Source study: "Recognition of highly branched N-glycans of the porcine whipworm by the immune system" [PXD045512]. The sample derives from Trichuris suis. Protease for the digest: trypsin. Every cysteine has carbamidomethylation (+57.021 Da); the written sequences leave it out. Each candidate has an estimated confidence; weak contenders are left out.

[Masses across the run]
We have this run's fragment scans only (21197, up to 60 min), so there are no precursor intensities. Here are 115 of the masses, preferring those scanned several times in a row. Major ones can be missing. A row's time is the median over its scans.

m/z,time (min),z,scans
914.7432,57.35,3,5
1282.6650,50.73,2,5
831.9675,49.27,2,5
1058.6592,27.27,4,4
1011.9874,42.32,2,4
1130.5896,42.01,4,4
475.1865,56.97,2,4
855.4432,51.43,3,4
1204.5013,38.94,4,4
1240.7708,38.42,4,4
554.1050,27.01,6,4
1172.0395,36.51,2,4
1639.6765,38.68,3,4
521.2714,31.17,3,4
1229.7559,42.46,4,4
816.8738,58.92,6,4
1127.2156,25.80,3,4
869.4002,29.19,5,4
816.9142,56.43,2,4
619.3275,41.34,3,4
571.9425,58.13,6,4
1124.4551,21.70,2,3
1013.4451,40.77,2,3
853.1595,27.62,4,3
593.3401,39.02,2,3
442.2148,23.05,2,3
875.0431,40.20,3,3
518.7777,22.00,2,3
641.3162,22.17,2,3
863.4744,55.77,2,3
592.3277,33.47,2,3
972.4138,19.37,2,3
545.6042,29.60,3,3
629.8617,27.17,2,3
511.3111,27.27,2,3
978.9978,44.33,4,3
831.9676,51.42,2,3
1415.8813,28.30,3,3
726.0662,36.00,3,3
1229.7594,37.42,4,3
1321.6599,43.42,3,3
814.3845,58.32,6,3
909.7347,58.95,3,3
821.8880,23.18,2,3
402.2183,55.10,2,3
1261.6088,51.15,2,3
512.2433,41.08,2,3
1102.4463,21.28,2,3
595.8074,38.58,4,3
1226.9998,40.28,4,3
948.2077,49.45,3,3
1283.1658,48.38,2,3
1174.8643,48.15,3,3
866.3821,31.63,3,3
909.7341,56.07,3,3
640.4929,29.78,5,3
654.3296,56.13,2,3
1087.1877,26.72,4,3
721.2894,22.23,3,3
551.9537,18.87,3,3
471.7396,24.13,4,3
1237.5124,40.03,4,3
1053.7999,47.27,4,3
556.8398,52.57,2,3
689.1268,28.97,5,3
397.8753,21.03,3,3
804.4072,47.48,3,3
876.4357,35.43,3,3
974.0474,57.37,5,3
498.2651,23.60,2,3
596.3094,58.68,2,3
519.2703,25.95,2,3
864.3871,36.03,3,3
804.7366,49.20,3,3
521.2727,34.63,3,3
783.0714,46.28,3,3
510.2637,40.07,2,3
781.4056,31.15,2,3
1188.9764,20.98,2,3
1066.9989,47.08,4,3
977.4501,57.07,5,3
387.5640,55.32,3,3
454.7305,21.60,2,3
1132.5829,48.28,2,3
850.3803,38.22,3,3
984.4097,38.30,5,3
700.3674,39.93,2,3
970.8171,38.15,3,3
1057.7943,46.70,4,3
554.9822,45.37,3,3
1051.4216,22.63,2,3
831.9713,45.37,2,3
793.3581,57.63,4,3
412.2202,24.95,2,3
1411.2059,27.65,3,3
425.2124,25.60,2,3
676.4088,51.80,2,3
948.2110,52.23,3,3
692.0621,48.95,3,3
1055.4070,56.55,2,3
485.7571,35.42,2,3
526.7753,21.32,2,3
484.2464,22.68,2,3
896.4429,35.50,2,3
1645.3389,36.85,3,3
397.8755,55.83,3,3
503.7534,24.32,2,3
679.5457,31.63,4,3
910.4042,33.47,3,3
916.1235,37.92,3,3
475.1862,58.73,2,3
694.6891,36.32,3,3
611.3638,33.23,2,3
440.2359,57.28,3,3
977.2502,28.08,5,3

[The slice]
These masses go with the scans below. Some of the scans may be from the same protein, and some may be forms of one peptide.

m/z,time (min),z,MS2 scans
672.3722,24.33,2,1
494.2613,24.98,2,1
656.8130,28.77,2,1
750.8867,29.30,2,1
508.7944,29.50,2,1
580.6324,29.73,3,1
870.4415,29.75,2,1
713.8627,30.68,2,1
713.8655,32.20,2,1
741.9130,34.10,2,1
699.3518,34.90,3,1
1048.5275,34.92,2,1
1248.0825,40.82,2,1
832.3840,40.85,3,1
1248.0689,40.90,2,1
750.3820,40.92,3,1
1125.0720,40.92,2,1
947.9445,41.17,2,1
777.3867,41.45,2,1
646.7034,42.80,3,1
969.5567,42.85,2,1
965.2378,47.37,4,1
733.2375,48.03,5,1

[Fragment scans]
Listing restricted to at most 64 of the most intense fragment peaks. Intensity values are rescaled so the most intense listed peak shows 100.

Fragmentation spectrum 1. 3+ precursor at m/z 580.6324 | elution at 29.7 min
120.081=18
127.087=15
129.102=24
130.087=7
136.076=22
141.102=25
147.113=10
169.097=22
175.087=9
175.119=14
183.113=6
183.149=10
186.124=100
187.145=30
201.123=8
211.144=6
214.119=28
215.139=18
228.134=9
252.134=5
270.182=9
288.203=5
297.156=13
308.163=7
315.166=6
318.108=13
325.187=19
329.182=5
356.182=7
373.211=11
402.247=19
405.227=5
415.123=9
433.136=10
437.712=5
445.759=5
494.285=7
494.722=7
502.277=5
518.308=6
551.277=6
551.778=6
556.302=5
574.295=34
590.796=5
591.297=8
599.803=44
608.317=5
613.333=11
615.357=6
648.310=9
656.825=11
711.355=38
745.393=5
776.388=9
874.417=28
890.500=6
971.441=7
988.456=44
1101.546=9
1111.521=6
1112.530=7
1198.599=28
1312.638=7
What each peak is: {"y1 +R": 175.119, "y2 +I": 288.203, "y3 +N": 402.247, "y5 +GD": 574.295, "y6 +H": 711.355, "y6++": 356.182, "y7 +Y": 874.417, "y7++": 437.712, "y8 +N": 988.456, "y9 +L": 1101.546, "y9++": 551.277, "y10 +P": 1198.599, "y10++": 599.803, "y11 +N": 1312.638, "y11++": 656.825, "b2 +NV": 214.119, "b3 +T": 315.166, "y8-NH3": 971.441, "y10-H2O++": 590.796, "y11-NH3++": 648.310, "b3-H2O": 297.156, "a2": 186.124, "internal-VT-H2O": 183.113, "internal-PL-CO": 183.149, "internal-TL-CO": 187.145, "internal-VT": 201.123, "internal-PL": 211.144, "internal-TL": 215.139, "internal-LN": 228.134, "internal-LNP": 325.187, "internal-TLN": 329.182, "imm Y": 136.076, "y9++ isotope": 551.778}
Proposed sequence: NVTLNPLNYHGDNIR
Reliability: high, 99%

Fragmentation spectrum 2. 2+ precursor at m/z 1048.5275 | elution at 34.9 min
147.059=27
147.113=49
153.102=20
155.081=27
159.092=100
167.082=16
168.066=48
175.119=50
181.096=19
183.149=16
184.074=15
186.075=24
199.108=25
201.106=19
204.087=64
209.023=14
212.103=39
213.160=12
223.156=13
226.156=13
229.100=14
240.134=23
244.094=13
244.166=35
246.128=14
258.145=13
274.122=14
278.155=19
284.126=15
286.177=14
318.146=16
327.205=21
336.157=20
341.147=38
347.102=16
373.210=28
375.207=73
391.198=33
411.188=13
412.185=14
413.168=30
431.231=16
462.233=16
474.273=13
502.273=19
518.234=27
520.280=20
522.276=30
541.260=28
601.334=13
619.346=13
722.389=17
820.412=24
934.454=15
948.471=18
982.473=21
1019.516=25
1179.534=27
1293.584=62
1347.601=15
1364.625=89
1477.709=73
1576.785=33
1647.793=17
What each peak is: {"y1 +R": 175.119, "y3 +TD": 391.198, "y4 +A": 462.233, "y8": 820.412, "y9 +Q": 948.471, "y10 +A": 1019.516, "y11 +C": 1179.534, "y12 +N": 1293.584, "y13 +A": 1364.625, "y14 +L": 1477.709, "y15 +V": 1576.785, "y16 +A": 1647.793, "b3 +AYT": 336.157, "b5 +LA": 520.280, "b6 +V": 619.346, "y13-NH3": 1347.601, "b3-H2O": 318.146, "b4-H2O": 431.231, "b5-H2O": 502.273, "b6-H2O": 601.334, "internal-TLA": 286.177}
Proposed sequence: AYTLAVLANCAQSGTLATDR
Reliability: high, 99%

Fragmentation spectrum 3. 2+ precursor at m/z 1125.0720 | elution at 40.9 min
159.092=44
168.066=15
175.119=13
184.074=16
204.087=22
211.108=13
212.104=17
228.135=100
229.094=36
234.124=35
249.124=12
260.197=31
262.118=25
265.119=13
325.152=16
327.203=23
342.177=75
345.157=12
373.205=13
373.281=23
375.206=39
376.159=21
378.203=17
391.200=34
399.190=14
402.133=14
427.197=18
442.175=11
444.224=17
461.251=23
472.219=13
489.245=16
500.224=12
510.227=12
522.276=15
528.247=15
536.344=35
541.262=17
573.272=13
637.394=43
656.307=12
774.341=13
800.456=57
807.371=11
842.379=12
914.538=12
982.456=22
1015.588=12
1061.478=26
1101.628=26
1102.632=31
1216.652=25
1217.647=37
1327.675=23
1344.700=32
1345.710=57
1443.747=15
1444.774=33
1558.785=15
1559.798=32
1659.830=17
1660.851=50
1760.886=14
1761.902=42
What each peak is: {"y2 +LK": 260.197, "y3 +L": 373.281, "y4 +Y": 536.344, "y5 +T": 637.394, "y6 +Y": 800.456, "y9 +STI": 1101.628, "y10 +D": 1216.652, "y11 +Q": 1344.700, "y12 +V": 1443.747, "y13 +D": 1558.785, "y14 +T": 1659.830, "y15 +T": 1760.886, "b2 +LN": 228.135, "b3 +N": 342.177, "b4 +F": 489.245, "y11-NH3": 1327.675, "b2-NH3": 211.108, "b3-NH3": 325.152, "b4-NH3": 472.219, "b5-NH3": 573.272, "a4": 461.251, "internal-NNF": 376.159, "internal-TIY": 378.203, "internal-IYTY": 541.262, "y9 isotope": 1102.632, "y10 isotope": 1217.647}
Proposed sequence: LNNFTTDVQDSTIYTYLLK
Reliability: high, 99%

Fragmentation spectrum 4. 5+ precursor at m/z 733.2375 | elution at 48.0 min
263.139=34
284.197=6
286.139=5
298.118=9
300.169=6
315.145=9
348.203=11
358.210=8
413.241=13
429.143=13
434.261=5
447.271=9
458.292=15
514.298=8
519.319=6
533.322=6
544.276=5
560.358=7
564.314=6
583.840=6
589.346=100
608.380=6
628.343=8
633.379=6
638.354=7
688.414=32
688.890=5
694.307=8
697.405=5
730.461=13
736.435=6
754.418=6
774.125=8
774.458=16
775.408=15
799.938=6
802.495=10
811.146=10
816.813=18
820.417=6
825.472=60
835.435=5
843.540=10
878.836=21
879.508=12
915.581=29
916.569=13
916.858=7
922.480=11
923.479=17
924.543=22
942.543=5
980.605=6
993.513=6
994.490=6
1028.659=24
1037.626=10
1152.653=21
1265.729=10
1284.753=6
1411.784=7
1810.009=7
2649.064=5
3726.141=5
What each peak is: {"y5": 589.346, "y6 +V": 688.414, "y7 +H": 825.472, "y7++": 413.241, "y8 +V": 924.543, "y9 +L": 1037.626, "y9++": 519.319, "y10 +D": 1152.653, "y11 +I": 1265.729, "y11++": 633.379, "y12++ +Q": 697.405, "y13++ +N": 754.418, "y19+++": 736.435, "y20+++ +I": 774.125, "y21+++ +Q": 816.813, "y22+++ +W": 878.836, "b5": 533.322, "b8 +VLG": 802.495, "b9 +L": 915.581, "b9++": 458.292, "b10 +L": 1028.659, "y12-NH3++": 688.890, "internal-LGL": 284.197, "internal-LW": 300.169, "internal-WQ": 315.145, "internal-PHL": 348.203, "internal-PHLV": 447.271, "internal-PHLVL": 560.358, "y20+++ isotope": 774.458}
Proposed sequence: GKPHLVLGLLWQIIRIGLFNQIDLVHVPGLFR
Reliability: high, 99%

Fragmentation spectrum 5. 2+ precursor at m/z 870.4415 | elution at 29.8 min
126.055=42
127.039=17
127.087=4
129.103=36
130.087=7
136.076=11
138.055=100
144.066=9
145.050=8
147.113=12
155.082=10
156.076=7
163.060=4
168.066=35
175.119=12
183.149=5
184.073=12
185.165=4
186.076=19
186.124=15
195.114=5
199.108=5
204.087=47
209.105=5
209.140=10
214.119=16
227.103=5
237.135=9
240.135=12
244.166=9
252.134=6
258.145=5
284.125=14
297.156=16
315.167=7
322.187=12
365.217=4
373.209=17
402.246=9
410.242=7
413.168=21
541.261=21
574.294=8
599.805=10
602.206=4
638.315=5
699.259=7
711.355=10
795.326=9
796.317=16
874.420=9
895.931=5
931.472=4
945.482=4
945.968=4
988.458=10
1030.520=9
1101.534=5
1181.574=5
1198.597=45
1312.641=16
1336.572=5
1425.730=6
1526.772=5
Same neutral mass as scan 1, in a different charge state and at about the same time. Recurring here: that scan's y3, y5, y6, y7, y8, y10, y10++ and y11.
What each peak is: {"y1 +R": 175.119, "y3 +NI": 402.246, "y5 +GD": 574.294, "y6 +H": 711.355, "y7 +Y": 874.420, "y8 +N": 988.458, "y10 +PL": 1198.597, "y10++": 599.805, "y11 +N": 1312.641, "y12 +L": 1425.730, "y13 +T": 1526.772, "b2 +NV": 214.119, "b3 +T": 315.167, "y10-NH3": 1181.574, "b3-H2O": 297.156, "b4-H2O": 410.242, "a2": 186.124, "imm Y": 136.076}
Proposed sequence: NVTLNPLNYHGDNIR
Reliability: high, 99%

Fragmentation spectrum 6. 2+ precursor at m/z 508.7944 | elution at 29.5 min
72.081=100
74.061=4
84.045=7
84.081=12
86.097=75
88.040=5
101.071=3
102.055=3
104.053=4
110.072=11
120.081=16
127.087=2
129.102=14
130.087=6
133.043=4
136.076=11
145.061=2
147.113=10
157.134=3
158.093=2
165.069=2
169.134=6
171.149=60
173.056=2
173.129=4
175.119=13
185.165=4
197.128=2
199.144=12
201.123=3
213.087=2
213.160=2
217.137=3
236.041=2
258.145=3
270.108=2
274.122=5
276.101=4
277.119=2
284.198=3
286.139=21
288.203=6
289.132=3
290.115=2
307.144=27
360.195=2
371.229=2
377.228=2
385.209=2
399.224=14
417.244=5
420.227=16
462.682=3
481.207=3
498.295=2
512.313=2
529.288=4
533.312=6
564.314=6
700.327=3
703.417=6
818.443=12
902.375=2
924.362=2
What each peak is: {"y1 +K": 147.113, "y2 +C": 307.144, "y3 +I": 420.227, "y4 +I": 533.312, "y6 +GL": 703.417, "y7 +D": 818.443, "b2 +VV": 199.144, "y1-H2O": 129.102, "y1-NH3": 130.087, "y2-H2O": 289.132, "y2-NH3": 290.115, "a2": 171.149, "internal-DG-CO": 145.061, "internal-DG": 173.056, "internal-IC": 274.122, "internal-GLI": 284.198, "internal-DGL": 286.139, "internal-VDGL": 385.209, "internal-DGLI": 399.224, "imm V": 72.081, "imm K-NH3": 84.081, "imm L/I": 86.097, "imm D": 88.040, "imm C(cam)": 133.043}
Proposed sequence: VVDGLIICK
Reliability: high, 99%

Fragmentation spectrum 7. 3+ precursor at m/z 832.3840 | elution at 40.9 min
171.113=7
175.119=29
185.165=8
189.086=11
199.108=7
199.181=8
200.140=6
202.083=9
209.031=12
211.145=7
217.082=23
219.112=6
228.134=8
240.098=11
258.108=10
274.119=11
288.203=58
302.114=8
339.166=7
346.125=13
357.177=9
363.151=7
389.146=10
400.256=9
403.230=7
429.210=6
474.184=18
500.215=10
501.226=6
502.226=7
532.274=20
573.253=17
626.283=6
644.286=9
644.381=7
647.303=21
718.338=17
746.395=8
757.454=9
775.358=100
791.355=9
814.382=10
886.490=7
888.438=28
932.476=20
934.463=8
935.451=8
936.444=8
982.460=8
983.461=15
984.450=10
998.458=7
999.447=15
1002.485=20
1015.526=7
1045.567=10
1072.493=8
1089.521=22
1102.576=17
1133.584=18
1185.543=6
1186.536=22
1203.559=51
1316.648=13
What each peak is: {"y1 +R": 175.119, "y2 +L": 288.203, "y3 +D": 403.230, "y4 +E": 532.274, "y5 +D": 647.303, "y6 +A": 718.338, "y7 +G": 775.358, "y8 +L": 888.438, "y9 +N": 1002.485, "y10 +S": 1089.521, "y11 +N": 1203.559, "y12 +I": 1316.648, "b2 +SE": 217.082, "b3 +E": 346.125, "b4 +Q": 474.184, "b5 +V": 573.253, "b6 +A": 644.286, "b7 +F": 791.355, "y10-NH3": 1072.493, "y11-H2O": 1185.543, "y11-NH3": 1186.536, "b6-H2O": 626.283, "a2": 189.086, "internal-VA": 171.113, "internal-QV-CO": 200.140, "internal-NS": 202.083, "internal-AF": 219.112, "internal-QV": 228.134, "internal-EQ-H2O": 240.098, "internal-EQ": 258.108, "internal-DW-CO": 274.119, "internal-DW": 302.114, "internal-EQV-H2O": 339.166, "internal-EQV": 357.177, "internal-SDW": 389.146, "internal-INSN": 429.210}
Proposed sequence: SEEQVAFSDWINSNLGADEDLR
Reliability: high, 99%

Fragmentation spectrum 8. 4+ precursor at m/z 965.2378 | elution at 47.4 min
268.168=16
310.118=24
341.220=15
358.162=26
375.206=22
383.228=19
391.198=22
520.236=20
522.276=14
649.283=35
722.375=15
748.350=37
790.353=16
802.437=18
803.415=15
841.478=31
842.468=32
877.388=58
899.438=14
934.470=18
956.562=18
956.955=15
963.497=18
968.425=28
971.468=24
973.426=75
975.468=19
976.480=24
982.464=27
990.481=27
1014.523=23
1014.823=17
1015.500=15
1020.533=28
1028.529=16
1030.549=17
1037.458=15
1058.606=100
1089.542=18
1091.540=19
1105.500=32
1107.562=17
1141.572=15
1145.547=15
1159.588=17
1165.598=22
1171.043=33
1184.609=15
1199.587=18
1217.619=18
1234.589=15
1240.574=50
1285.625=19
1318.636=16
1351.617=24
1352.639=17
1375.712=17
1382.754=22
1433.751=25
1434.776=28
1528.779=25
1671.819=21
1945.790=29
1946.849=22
What each peak is: {"y3 +ESR": 391.198, "y4 +E": 520.236, "y5 +E": 649.283, "y6 +V": 748.350, "y7 +E": 877.388, "y8 +I": 990.481, "y9 +D": 1105.500, "y17++": 973.426, "y18++ +K": 1037.458, "y21++ +PGL": 1171.043, "b3 +LNL": 341.220, "b9": 956.562, "internal-PGL": 268.168, "internal-EDI": 358.162, "internal-NLF": 375.206}
Proposed sequence: LNLAFVANLFNIWPGLKPPGAEEMEDIEVEEESR selected as M+1
Reliability: fairly high, 85%
Not ruled out: LNLAFVANLFN[+0.9840]IWPGLKPPGAEEMEDIEVEEESR (very low, 5%)

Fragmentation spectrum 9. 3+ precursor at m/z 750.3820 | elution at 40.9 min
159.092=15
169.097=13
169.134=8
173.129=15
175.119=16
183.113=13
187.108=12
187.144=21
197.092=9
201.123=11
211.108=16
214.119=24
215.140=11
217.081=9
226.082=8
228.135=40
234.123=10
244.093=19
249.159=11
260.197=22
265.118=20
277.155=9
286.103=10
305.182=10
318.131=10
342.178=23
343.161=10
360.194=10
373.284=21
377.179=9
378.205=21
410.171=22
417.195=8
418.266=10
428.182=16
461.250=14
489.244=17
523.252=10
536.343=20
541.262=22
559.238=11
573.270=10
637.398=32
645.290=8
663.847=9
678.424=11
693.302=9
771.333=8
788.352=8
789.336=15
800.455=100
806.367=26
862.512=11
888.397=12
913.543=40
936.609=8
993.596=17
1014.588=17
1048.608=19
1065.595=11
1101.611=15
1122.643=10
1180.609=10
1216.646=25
The same neutral mass as scan 3, in a different charge state and at about the same time. The peaks in common include that scan's b4, y2, y3, y4, y5, y6, y9 and y10.
What each peak is: {"y2 +LK": 260.197, "y3 +L": 373.284, "y3++": 187.144, "y4 +Y": 536.343, "y5 +T": 637.398, "y6 +Y": 800.455, "y7 +I": 913.543, "y8 +T": 1014.588, "y9 +S": 1101.611, "y10 +D": 1216.646, "b2 +LN": 228.135, "b3 +N": 342.178, "b4 +F": 489.244, "b7 +TTD": 806.367, "y11-H2O++": 663.847, "b2-NH3": 211.108, "b5-NH3": 573.270, "b7-H2O": 788.352, "b7-NH3": 789.336, "b8-NH3": 888.397, "a4": 461.250, "internal-TI": 215.140, "internal-TD": 217.081, "internal-QD": 244.093, "internal-IY-CO": 249.159, "internal-YT": 265.118, "internal-IY": 277.155, "internal-TTD": 318.131, "internal-DVQ": 343.161, "internal-TIY-H2O": 360.194, "internal-TIY": 378.205, "internal-YTY-H2O": 410.171, "internal-YTY": 428.182, "internal-IYTY": 541.262}
Proposed sequence: LNNFTTDVQDSTIYTYLLK
Reliability: high, 99%

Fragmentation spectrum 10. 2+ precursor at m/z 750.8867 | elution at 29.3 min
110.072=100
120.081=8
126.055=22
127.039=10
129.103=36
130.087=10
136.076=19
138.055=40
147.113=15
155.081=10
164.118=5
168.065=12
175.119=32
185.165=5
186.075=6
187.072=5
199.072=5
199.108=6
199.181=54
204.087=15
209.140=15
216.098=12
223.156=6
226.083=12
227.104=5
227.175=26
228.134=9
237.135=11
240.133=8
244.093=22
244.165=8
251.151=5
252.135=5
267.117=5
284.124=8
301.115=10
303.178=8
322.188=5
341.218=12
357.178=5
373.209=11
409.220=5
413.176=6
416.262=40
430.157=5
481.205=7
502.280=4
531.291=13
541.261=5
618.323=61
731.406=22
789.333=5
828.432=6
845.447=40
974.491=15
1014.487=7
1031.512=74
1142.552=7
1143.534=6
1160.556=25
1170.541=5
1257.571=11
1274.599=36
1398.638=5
What each peak is: {"y1 +R": 175.119, "y2 +Q": 303.178, "y3 +L": 416.262, "y4 +D": 531.291, "y5 +S": 618.323, "y6 +I": 731.406, "y7 +N": 845.447, "y8 +E": 974.491, "y9 +G": 1031.512, "y10 +E": 1160.556, "y11 +N": 1274.599, "b2 +LL": 227.175, "b3 +N": 341.218, "y9-NH3": 1014.487, "y10-H2O": 1142.552, "y10-NH3": 1143.534, "y11-NH3": 1257.571, "a2": 199.181, "internal-EG": 187.072, "internal-NE-CO": 216.098, "internal-NE-H2O": 226.083, "internal-LN": 228.134, "internal-NE": 244.093, "internal-NEG": 301.115, "internal-LNE": 357.178, "internal-NEGE": 430.157}
Proposed sequence: LLNEGENISDLQR
Reliability: high, 99%

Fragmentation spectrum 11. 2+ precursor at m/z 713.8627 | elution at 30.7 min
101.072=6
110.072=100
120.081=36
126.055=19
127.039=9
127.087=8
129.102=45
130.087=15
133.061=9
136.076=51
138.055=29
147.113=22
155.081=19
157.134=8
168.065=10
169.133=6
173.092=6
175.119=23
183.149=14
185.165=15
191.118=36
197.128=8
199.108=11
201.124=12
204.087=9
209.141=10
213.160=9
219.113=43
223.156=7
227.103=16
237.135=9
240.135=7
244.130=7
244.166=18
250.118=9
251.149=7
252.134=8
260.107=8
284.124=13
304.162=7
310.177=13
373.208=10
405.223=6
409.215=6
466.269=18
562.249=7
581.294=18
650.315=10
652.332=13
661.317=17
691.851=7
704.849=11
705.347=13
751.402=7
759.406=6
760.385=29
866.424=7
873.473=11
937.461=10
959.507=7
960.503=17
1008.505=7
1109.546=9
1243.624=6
What each peak is: {"y1 +K": 147.113, "y2 +Y": 310.177, "y4 +GV": 466.269, "y5 +N[+0.9840]": 581.294, "y6 +A": 652.332, "y7 +V": 751.402, "y8 +D": 866.424, "y9 +A": 937.461, "y10 +A": 1008.505, "y11 +T": 1109.546, "b2 +AF": 219.113, "y1-H2O": 129.102, "y1-NH3": 130.087, "a2": 191.118, "parent-H2O++": 704.849, "parent-NH3++": 705.347, "internal-TAA": 244.130, "imm F": 120.081, "imm Y": 136.076}
Proposed sequence: AFVTAADVAN[+0.9840]GVYK
Reliability: high, 99%

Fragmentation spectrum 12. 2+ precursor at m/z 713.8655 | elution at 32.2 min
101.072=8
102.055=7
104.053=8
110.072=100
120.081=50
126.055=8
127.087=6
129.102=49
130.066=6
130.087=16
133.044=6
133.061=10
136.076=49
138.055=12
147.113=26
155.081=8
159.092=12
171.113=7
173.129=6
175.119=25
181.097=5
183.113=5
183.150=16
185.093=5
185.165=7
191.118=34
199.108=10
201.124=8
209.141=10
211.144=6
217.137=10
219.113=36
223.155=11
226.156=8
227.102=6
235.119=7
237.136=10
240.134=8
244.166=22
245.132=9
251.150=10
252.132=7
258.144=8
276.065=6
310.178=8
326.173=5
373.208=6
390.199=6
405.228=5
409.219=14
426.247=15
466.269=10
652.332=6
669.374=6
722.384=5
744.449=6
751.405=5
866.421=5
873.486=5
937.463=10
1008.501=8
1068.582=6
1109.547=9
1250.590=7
Same precursor as scan 11, but 2 min later. Recurring here: that scan's y2, y4, y6, y7, y8, y9, y10 and y11.
What each peak is: {"y1 +K": 147.113, "y2 +Y": 310.178, "y4 +GV": 466.269, "y6 +AN[+0.9840]": 652.332, "y7 +V": 751.405, "y8 +D": 866.421, "y9 +A": 937.463, "y10 +A": 1008.501, "y11 +T": 1109.547, "b2 +AF": 219.113, "y1-H2O": 129.102, "y1-NH3": 130.087, "a2": 191.118, "imm F": 120.081, "imm Y": 136.076}
Proposed sequence: AFVTAADVAN[+0.9840]GVYK
Reliability: fairly high, 95%

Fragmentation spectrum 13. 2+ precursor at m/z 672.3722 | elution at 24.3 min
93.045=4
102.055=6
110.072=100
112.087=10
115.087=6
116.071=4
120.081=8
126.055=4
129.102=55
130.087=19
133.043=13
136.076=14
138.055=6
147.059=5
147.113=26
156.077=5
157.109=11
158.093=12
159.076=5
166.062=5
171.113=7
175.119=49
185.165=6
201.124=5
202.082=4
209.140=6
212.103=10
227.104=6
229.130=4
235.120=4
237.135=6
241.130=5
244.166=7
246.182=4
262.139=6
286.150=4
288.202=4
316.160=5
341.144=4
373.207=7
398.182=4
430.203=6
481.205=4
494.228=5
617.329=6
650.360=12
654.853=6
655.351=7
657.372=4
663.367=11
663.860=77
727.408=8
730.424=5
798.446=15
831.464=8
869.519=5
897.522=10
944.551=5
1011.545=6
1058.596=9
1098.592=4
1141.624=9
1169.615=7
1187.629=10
What each peak is: {"y1 +R": 175.119, "y6": 617.329, "y7 +L": 730.424, "y8 +T": 831.464, "y9 +L": 944.551, "y10 +N": 1058.596, "y11 +E": 1187.629, "b2 +RE": 286.150, "b6": 727.408, "b7 +A": 798.446, "b8 +V": 897.522, "b9 +N": 1011.545, "b10 +S": 1098.592, "b11 +A": 1169.615, "y1-H2O": 157.109, "y1-NH3": 158.093, "y2-NH3": 229.130, "y3-NH3": 316.160, "y4-NH3": 430.203, "a8": 869.519, "a11": 1141.624, "parent-H2O++": 663.367, "parent-NH3++": 663.860, "imm E": 102.055, "imm R-NH3": 112.087}
Proposed sequence: RENLTLAVNSAR
Reliability: high, 99%

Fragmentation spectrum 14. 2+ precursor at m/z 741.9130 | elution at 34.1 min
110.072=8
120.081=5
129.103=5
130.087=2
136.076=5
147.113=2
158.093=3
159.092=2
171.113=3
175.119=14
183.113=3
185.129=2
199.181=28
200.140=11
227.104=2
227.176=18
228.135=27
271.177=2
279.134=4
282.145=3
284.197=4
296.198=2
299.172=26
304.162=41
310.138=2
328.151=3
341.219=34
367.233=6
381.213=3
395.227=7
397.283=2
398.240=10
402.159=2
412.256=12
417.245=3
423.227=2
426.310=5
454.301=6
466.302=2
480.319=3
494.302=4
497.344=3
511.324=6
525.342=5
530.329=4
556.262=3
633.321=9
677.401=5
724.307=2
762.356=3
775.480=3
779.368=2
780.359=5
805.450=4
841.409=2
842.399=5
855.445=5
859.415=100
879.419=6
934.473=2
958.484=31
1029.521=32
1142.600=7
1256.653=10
What each peak is: {"y1 +R": 175.119, "y2 +E": 304.162, "y5 +TID": 633.321, "y6 +E": 762.356, "y7 +P": 859.415, "y8 +V": 958.484, "y9 +A": 1029.521, "y10 +L": 1142.600, "y11 +N": 1256.653, "b2 +LI": 227.176, "b3 +N": 341.219, "b4 +L": 454.301, "b5 +A": 525.342, "y1-NH3": 158.093, "y3-NH3": 402.159, "y7-H2O": 841.409, "a2": 199.181, "a4": 426.310, "a5": 497.344, "internal-AV": 171.113, "internal-LA": 185.129, "internal-IN-CO": 200.140, "internal-PE": 227.104, "internal-IN": 228.135, "internal-LAV": 284.197, "internal-NLA": 299.172, "internal-PET-H2O": 310.138, "internal-PET": 328.151, "internal-NLAV": 398.240, "internal-INLA": 412.256, "internal-PETID": 556.262}
Proposed sequence: LINLAVPETIDER
Reliability: high, 99%

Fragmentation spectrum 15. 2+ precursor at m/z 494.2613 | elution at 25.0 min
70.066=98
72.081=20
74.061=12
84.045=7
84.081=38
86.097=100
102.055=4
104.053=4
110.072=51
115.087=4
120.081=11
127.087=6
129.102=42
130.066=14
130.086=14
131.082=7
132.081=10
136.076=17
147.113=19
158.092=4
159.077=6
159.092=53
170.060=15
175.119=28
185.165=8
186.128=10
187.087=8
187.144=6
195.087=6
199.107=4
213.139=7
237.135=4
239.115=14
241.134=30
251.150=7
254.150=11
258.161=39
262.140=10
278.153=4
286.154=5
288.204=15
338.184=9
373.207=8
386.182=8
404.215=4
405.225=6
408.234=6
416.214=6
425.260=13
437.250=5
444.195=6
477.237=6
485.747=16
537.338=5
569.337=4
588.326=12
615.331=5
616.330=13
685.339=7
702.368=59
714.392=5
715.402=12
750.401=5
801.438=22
What each peak is: {"y1 +R": 175.119, "y2 +L": 288.204, "y3 +H": 425.260, "y4 +Y": 588.326, "y5 +N": 702.368, "y6 +V": 801.438, "b2 +WV": 286.154, "y1-NH3": 158.092, "y3-NH3": 408.234, "y5-NH3": 685.339, "a2": 258.161, "parent-NH3++": 485.747, "internal-HL": 251.150, "imm V": 72.081, "imm L/I": 86.097, "imm H": 110.072, "imm Y": 136.076, "imm W": 159.092}
Proposed sequence: WVNYHLR
Reliability: high, 99%

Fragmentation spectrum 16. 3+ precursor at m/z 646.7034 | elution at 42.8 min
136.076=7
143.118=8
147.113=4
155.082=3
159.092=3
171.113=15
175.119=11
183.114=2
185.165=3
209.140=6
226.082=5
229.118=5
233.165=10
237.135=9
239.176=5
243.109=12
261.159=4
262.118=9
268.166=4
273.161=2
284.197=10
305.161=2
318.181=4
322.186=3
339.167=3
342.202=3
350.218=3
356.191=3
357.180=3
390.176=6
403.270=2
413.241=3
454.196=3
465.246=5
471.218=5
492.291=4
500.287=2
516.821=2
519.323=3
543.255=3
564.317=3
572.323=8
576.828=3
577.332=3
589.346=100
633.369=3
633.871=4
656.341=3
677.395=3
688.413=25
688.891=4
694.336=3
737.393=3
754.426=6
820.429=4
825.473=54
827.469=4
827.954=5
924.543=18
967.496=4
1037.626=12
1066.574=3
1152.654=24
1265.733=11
Relative to scan 4, this peptide measures about 1724.06 Da lighter. Shared peaks include scan 4's y7++, y8, y9, y9++, y10, y11, y11++ and y13++.
What each peak is: {"y1 +R": 175.119, "y2 +F": 322.186, "y4 +GL": 492.291, "y5 +P": 589.346, "y6 +V": 688.413, "y7 +H": 825.473, "y7++": 413.241, "y8 +V": 924.543, "y9 +L": 1037.626, "y9++": 519.323, "y10 +D": 1152.654, "y10++": 576.828, "y11 +I": 1265.733, "y11++": 633.369, "y13++ +NQ": 754.426, "y14++ +F": 827.954, "b2 +IG": 171.113, "b3 +L": 284.197, "y2-NH3": 305.161, "y5-NH3": 572.323, "y12-NH3++": 688.891, "b6-NH3": 656.341, "a2": 143.118, "internal-PG": 155.082, "internal-VH-CO": 209.140, "internal-ID": 229.118, "internal-LF-CO": 233.165, "internal-VH": 237.135, "internal-NQ": 243.109, "internal-LF": 261.159, "internal-FN": 262.118, "internal-PGL": 268.166, "internal-GLF": 318.181, "internal-IDL": 342.202, "internal-LVH": 350.218, "internal-NQI": 356.191, "internal-FNQ": 390.176, "internal-DLVH": 465.246, "internal-NQID": 471.218, "y10++ isotope": 577.332, "y11++ isotope": 633.871}
Proposed sequence: IGLFNQIDLVHVPGLFR
Reliability: high, 99%

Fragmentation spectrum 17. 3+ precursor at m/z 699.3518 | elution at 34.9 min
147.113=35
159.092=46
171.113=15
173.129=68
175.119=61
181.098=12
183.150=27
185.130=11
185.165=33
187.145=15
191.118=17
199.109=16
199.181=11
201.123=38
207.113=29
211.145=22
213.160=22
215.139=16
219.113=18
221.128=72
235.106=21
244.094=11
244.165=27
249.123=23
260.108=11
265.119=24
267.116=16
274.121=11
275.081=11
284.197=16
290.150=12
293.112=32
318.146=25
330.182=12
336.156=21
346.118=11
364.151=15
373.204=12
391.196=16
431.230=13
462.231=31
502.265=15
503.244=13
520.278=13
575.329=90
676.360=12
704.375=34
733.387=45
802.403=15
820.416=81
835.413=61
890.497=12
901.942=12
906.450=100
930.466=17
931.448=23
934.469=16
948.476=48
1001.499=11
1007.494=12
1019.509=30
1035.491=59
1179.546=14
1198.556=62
Same neutral mass as scan 2, in a different charge state and at about the same time. Shared peaks include that scan's b5, y1, y3, y4, y8, y9, y10 and y11.
What each peak is: {"y1 +R": 175.119, "y2 +D": 290.150, "y3 +T": 391.196, "y4 +A": 462.231, "y6 +TL": 676.360, "y7 +G": 733.387, "y8 +S": 820.416, "y9 +Q": 948.476, "y10 +A": 1019.509, "y11 +C": 1179.546, "b2 +AY": 235.106, "b3 +T": 336.156, "b5 +LA": 520.278, "y8-H2O": 802.403, "y9-H2O": 930.466, "y9-NH3": 931.448, "y10-H2O": 1001.499, "b3-H2O": 318.146, "b4-H2O": 431.230, "b5-H2O": 502.265, "a2": 207.113, "internal-LAV": 284.197, "internal-ANC": 346.118}
Proposed sequence: AYTLAVLANCAQSGTLATDR
Reliability: high, 99%
Looks chimeric with: SIYEAMEPFGVR (2+), giving b2 201.123, y5 575.329, y6 704.375, y7 835.413, y8 906.450, y9 1035.491, y10 1198.556

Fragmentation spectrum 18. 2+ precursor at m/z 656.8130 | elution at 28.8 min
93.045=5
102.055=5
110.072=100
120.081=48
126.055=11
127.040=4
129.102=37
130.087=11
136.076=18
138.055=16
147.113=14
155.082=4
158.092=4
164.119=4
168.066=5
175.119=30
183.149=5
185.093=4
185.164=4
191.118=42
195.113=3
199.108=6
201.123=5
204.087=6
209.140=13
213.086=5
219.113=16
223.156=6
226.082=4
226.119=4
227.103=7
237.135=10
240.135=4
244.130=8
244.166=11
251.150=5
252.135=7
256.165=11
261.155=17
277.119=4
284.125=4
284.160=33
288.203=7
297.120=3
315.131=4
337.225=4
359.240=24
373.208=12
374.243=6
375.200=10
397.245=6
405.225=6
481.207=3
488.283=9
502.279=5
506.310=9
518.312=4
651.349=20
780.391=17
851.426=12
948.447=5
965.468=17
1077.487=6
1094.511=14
What each peak is: {"y1 +R": 175.119, "y3 +AE": 375.200, "y4 +L": 488.283, "y5 +Y": 651.349, "y6 +E": 780.391, "y7 +A": 851.426, "y8 +N": 965.468, "y9 +E": 1094.511, "b2 +AF": 219.113, "y1-NH3": 158.092, "y8-NH3": 948.447, "y9-NH3": 1077.487, "a2": 191.118, "internal-ENA-H2O": 297.120, "internal-ENA": 315.131, "imm E": 102.055, "imm F": 120.081, "imm Y": 136.076}
Proposed sequence: AFENAEYLAER
Reliability: high, 99%

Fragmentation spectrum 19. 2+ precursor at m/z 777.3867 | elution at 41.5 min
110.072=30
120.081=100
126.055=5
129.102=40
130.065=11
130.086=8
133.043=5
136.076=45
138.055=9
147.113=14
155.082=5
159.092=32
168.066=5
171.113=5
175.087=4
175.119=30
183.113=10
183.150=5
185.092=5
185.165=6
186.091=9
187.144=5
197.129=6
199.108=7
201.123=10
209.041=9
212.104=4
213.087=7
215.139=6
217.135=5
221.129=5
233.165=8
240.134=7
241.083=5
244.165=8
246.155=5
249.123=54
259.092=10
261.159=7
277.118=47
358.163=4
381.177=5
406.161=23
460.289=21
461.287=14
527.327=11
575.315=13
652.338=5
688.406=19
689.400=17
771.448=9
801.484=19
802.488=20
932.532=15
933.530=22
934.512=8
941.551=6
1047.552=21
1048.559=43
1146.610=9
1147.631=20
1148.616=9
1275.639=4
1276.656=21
What each peak is: {"y1 +R": 175.119, "y2 +A": 246.155, "y4 +TI": 460.289, "y5 +D": 575.315, "y6 +I": 688.406, "y7 +L": 801.484, "y8 +M": 932.532, "y9 +D": 1047.552, "y10 +V": 1146.610, "b2 +FE": 277.118, "b3 +E": 406.161, "a2": 249.123, "internal-EEV": 358.163, "imm F": 120.081, "y7 isotope": 802.488, "y8 isotope": 933.530, "y9 isotope": 1048.559}
Proposed sequence: FEEVDMLIDTIAR selected as M+2
Reliability: high, 99%

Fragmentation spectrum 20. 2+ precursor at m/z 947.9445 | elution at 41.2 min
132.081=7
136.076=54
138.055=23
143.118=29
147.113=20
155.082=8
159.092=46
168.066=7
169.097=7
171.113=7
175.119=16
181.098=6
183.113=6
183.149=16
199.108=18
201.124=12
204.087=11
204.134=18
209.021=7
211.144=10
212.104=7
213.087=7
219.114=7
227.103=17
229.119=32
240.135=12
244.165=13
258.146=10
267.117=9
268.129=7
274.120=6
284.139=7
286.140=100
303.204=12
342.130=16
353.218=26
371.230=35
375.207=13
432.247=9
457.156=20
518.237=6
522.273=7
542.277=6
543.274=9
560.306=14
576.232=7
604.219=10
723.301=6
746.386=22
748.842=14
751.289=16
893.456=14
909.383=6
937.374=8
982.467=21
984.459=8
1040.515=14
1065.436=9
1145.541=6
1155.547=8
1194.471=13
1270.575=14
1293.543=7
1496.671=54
What each peak is: {"y1 +K": 147.113, "y2 +G": 204.134, "y3 +V": 303.204, "y4 +E": 432.247, "y5 +Q": 560.306, "y6 +W": 746.386, "y7 +F": 893.456, "y8 +F": 1040.515, "y9 +D": 1155.547, "y10 +D": 1270.575, "y12 +PE": 1496.671, "y12++": 748.842, "b2 +LD": 229.119, "b3 +G": 286.140, "y5-NH3": 543.274, "b3-H2O": 268.129, "a2": 201.124, "a3": 258.146, "internal-GI-CO": 143.118, "internal-GI": 171.113, "internal-IP-CO": 183.149, "internal-PE-CO": 199.108, "internal-IP": 211.144, "internal-PE": 227.103, "internal-PED": 342.130, "internal-PEDD": 457.156, "imm W": 159.092}
Proposed sequence: LDGIPEDDFFWQEVGK
Reliability: high, 99%

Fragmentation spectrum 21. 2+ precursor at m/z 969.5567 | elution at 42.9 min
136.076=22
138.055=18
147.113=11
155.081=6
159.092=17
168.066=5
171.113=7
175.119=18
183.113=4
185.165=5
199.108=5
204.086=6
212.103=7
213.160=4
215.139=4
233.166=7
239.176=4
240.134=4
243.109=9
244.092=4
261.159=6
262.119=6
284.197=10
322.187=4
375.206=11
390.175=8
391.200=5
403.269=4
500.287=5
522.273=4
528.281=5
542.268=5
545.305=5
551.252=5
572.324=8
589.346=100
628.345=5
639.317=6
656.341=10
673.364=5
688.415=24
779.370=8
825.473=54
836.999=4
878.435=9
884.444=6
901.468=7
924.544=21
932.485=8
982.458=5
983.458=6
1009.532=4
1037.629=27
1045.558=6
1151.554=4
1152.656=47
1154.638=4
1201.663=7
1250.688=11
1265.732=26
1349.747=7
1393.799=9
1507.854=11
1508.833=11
Same neutral mass as scan 16, in a different charge state and at about the same time. Shared peaks include scan 16's y2, y5, y6, y7, y8, y9, y10 and y11.
What each peak is: {"y1 +R": 175.119, "y2 +F": 322.187, "y5 +PGL": 589.346, "y6 +V": 688.415, "y7 +H": 825.473, "y8 +V": 924.544, "y9 +L": 1037.629, "y10 +D": 1152.656, "y11 +I": 1265.732, "y12 +Q": 1393.799, "y13 +N": 1507.854, "b2 +IG": 171.113, "b3 +L": 284.197, "b5 +FN": 545.305, "b6 +Q": 673.364, "b8 +ID": 901.468, "b11 +LVH": 1250.688, "b12 +V": 1349.747, "y5-NH3": 572.324, "b5-NH3": 528.281, "b6-NH3": 656.341, "b8-NH3": 884.444, "internal-PG": 155.081, "internal-LV-CO": 185.165, "internal-LV": 213.160, "internal-LF-CO": 233.166, "internal-NQ": 243.109, "internal-LF": 261.159, "internal-FN": 262.119, "internal-FNQ": 390.175}
Proposed sequence: IGLFNQIDLVHVPGLFR
Reliability: high, 99%

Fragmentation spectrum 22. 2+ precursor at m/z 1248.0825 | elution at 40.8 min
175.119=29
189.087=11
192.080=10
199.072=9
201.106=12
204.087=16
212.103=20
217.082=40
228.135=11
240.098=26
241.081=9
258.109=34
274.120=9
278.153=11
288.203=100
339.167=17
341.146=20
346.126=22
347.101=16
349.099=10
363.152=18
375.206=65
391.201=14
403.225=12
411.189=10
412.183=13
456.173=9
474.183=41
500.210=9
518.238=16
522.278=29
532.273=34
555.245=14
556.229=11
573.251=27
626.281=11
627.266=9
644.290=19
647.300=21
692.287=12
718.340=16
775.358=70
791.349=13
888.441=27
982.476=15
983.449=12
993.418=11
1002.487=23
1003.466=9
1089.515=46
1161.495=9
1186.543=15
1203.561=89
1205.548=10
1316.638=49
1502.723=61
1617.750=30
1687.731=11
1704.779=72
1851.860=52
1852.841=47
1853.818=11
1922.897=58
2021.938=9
The same neutral mass as scan 7, in a different charge state and at about the same time. Recurring here: scan 7's y5, y6, y7, y8, y9, y10, y11 and y12.
What each peak is: {"y1 +R": 175.119, "y2 +L": 288.203, "y3 +D": 403.225, "y4 +E": 532.273, "y5 +D": 647.300, "y6 +A": 718.340, "y7 +G": 775.358, "y8 +L": 888.441, "y9 +N": 1002.487, "y10 +S": 1089.515, "y11 +N": 1203.561, "y12 +I": 1316.638, "y13 +W": 1502.723, "y14 +D": 1617.750, "y15 +S": 1704.779, "y16 +F": 1851.860, "y17 +A": 1922.897, "y18 +V": 2021.938, "b2 +SE": 217.082, "b3 +E": 346.126, "b4 +Q": 474.183, "b5 +V": 573.251, "b6 +A": 644.290, "b7 +F": 791.349, "b9 +SD": 993.418, "y11-NH3": 1186.543, "b2-H2O": 199.072, "b4-H2O": 456.173, "b5-H2O": 555.245, "b5-NH3": 556.229, "b6-H2O": 626.281, "b6-NH3": 627.266, "b10-H2O": 1161.495, "a2": 189.087, "internal-QV": 228.135, "internal-EQ-H2O": 240.098, "internal-EQ": 258.109}
Proposed sequence: SEEQVAFSDWINSNLGADEDLR
Reliability: fairly high, 90%

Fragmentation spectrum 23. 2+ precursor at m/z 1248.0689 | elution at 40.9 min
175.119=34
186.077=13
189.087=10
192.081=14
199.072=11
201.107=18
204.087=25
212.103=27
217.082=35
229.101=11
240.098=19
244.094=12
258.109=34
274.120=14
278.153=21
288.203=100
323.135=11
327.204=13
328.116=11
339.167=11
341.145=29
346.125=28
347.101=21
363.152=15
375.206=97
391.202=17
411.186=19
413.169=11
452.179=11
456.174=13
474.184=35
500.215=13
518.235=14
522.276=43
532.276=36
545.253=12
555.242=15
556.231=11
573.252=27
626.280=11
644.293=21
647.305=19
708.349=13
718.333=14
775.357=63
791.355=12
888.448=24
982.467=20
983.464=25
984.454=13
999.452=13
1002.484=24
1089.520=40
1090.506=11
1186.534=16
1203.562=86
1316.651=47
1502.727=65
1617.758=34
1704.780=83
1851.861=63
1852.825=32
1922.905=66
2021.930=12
Same neutral mass as scan 7, at another charge and at about the same time. Shared peaks include scan 7's y5, y6, y7, y8, y9, y10, y11 and y12.
What each peak is: {"y1 +R": 175.119, "y2 +L": 288.203, "y4 +ED": 532.276, "y5 +D": 647.305, "y6 +A": 718.333, "y7 +G": 775.357, "y8 +L": 888.448, "y9 +N": 1002.484, "y10 +S": 1089.520, "y11 +N": 1203.562, "y12 +I": 1316.651, "y13 +W": 1502.727, "y14 +D": 1617.758, "y15 +S": 1704.780, "y16 +F": 1851.861, "y17 +A": 1922.905, "y18 +V": 2021.930, "b2 +SE": 217.082, "b3 +E": 346.125, "b4 +Q": 474.184, "b5 +V": 573.252, "b6 +A": 644.293, "b7 +F": 791.355, "y11-NH3": 1186.534, "b2-H2O": 199.072, "b3-H2O": 328.116, "b4-H2O": 456.174, "b5-H2O": 555.242, "b5-NH3": 556.231, "b6-H2O": 626.280, "a2": 189.087, "a5": 545.253, "internal-EQ-H2O": 240.098, "internal-GAD": 244.094, "internal-EQ": 258.109}
Proposed sequence: SEEQVAFSDWINSNLGADEDLR
Reliability: high, 99%

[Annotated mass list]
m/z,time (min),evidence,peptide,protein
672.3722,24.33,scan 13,RENLTLAVNSAR,Uncharacterized protein (A0A085NHS0)
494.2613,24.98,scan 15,WVNYHLR,Uncharacterized protein (A0A085NHS0)
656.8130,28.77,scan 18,AFENAEYLAER,Tudor domain-containing protein (A0A085NLK2)
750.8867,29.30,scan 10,LLNEGENISDLQR,Uncharacterized protein (A0A085NHS0)
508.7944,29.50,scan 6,VVDGLIICK,Uncharacterized protein (A0A085NHS0)
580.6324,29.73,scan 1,NVTLNPLNYHGDNIR,Uncharacterized protein (A0A085NHS0)
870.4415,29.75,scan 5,NVTLNPLNYHGDNIR,Uncharacterized protein (A0A085NHS0)
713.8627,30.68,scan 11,AFVTAADVAN[+0.9840]GVYK,Uncharacterized protein (A0A085NHS0)
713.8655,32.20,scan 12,AFVTAADVAN[+0.9840]GVYK,Uncharacterized protein (A0A085NHS0)
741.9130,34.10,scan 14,LINLAVPETIDER,Uncharacterized protein (A0A085NHS0)
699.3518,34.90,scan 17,AYTLAVLANCAQSGTLATDR,Uncharacterized protein (A0A085NHS0)
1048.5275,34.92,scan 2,AYTLAVLANCAQSGTLATDR,Uncharacterized protein (A0A085NHS0)
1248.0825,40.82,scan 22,SEEQVAFSDWINSNLGADEDLR,Uncharacterized protein (A0A085NHS0)
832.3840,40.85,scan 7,SEEQVAFSDWINSNLGADEDLR,Uncharacterized protein (A0A085NHS0)
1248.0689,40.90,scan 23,SEEQVAFSDWINSNLGADEDLR,Uncharacterized protein (A0A085NHS0)
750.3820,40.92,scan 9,LNNFTTDVQDSTIYTYLLK,Uncharacterized protein (A0A085NHS0)
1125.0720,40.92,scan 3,LNNFTTDVQDSTIYTYLLK,Uncharacterized protein (A0A085NHS0)
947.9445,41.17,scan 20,LDGIPEDDFFWQEVGK,Tudor domain-containing protein (A0A085NLK2)
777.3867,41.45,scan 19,FEEVDMLIDTIAR selected as M+2,Tudor domain-containing protein (A0A085NLK2)
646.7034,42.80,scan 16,IGLFNQIDLVHVPGLFR,Uncharacterized protein (A0A085NHS0)
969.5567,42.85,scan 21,IGLFNQIDLVHVPGLFR,Uncharacterized protein (A0A085NHS0)
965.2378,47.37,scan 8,LNLAFVANLFNIWPGLKPPGAEEMEDIEVEEESR selected as M+1,Uncharacterized protein (A0A085NHS0)
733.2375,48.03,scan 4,GKPHLVLGLLWQIIRIGLFNQIDLVHVPGLFR,Uncharacterized protein (A0A085NHS0)

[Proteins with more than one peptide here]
- Scans 1, 2, 3, 4, 5, 6, 7, 8, 9, 10, 11, 12, 13, 14, 15, 16, 17, 21, 22 and 23: 13 peptides of Uncharacterized protein (M514_18819, A0A085NHS0). These scans cover residues 335-356, 372-393, 406-417, 434-478, 488-494, 502-520, 528-542, 558-605 and 710-729 of its 1478 residues.
- Scans 18, 19 and 20: 3 peptides of Tudor domain-containing protein (M514_17432, A0A085NLK2). These scans cover residues 902-912, 940-955 and 998-1010 of its 1014 residues.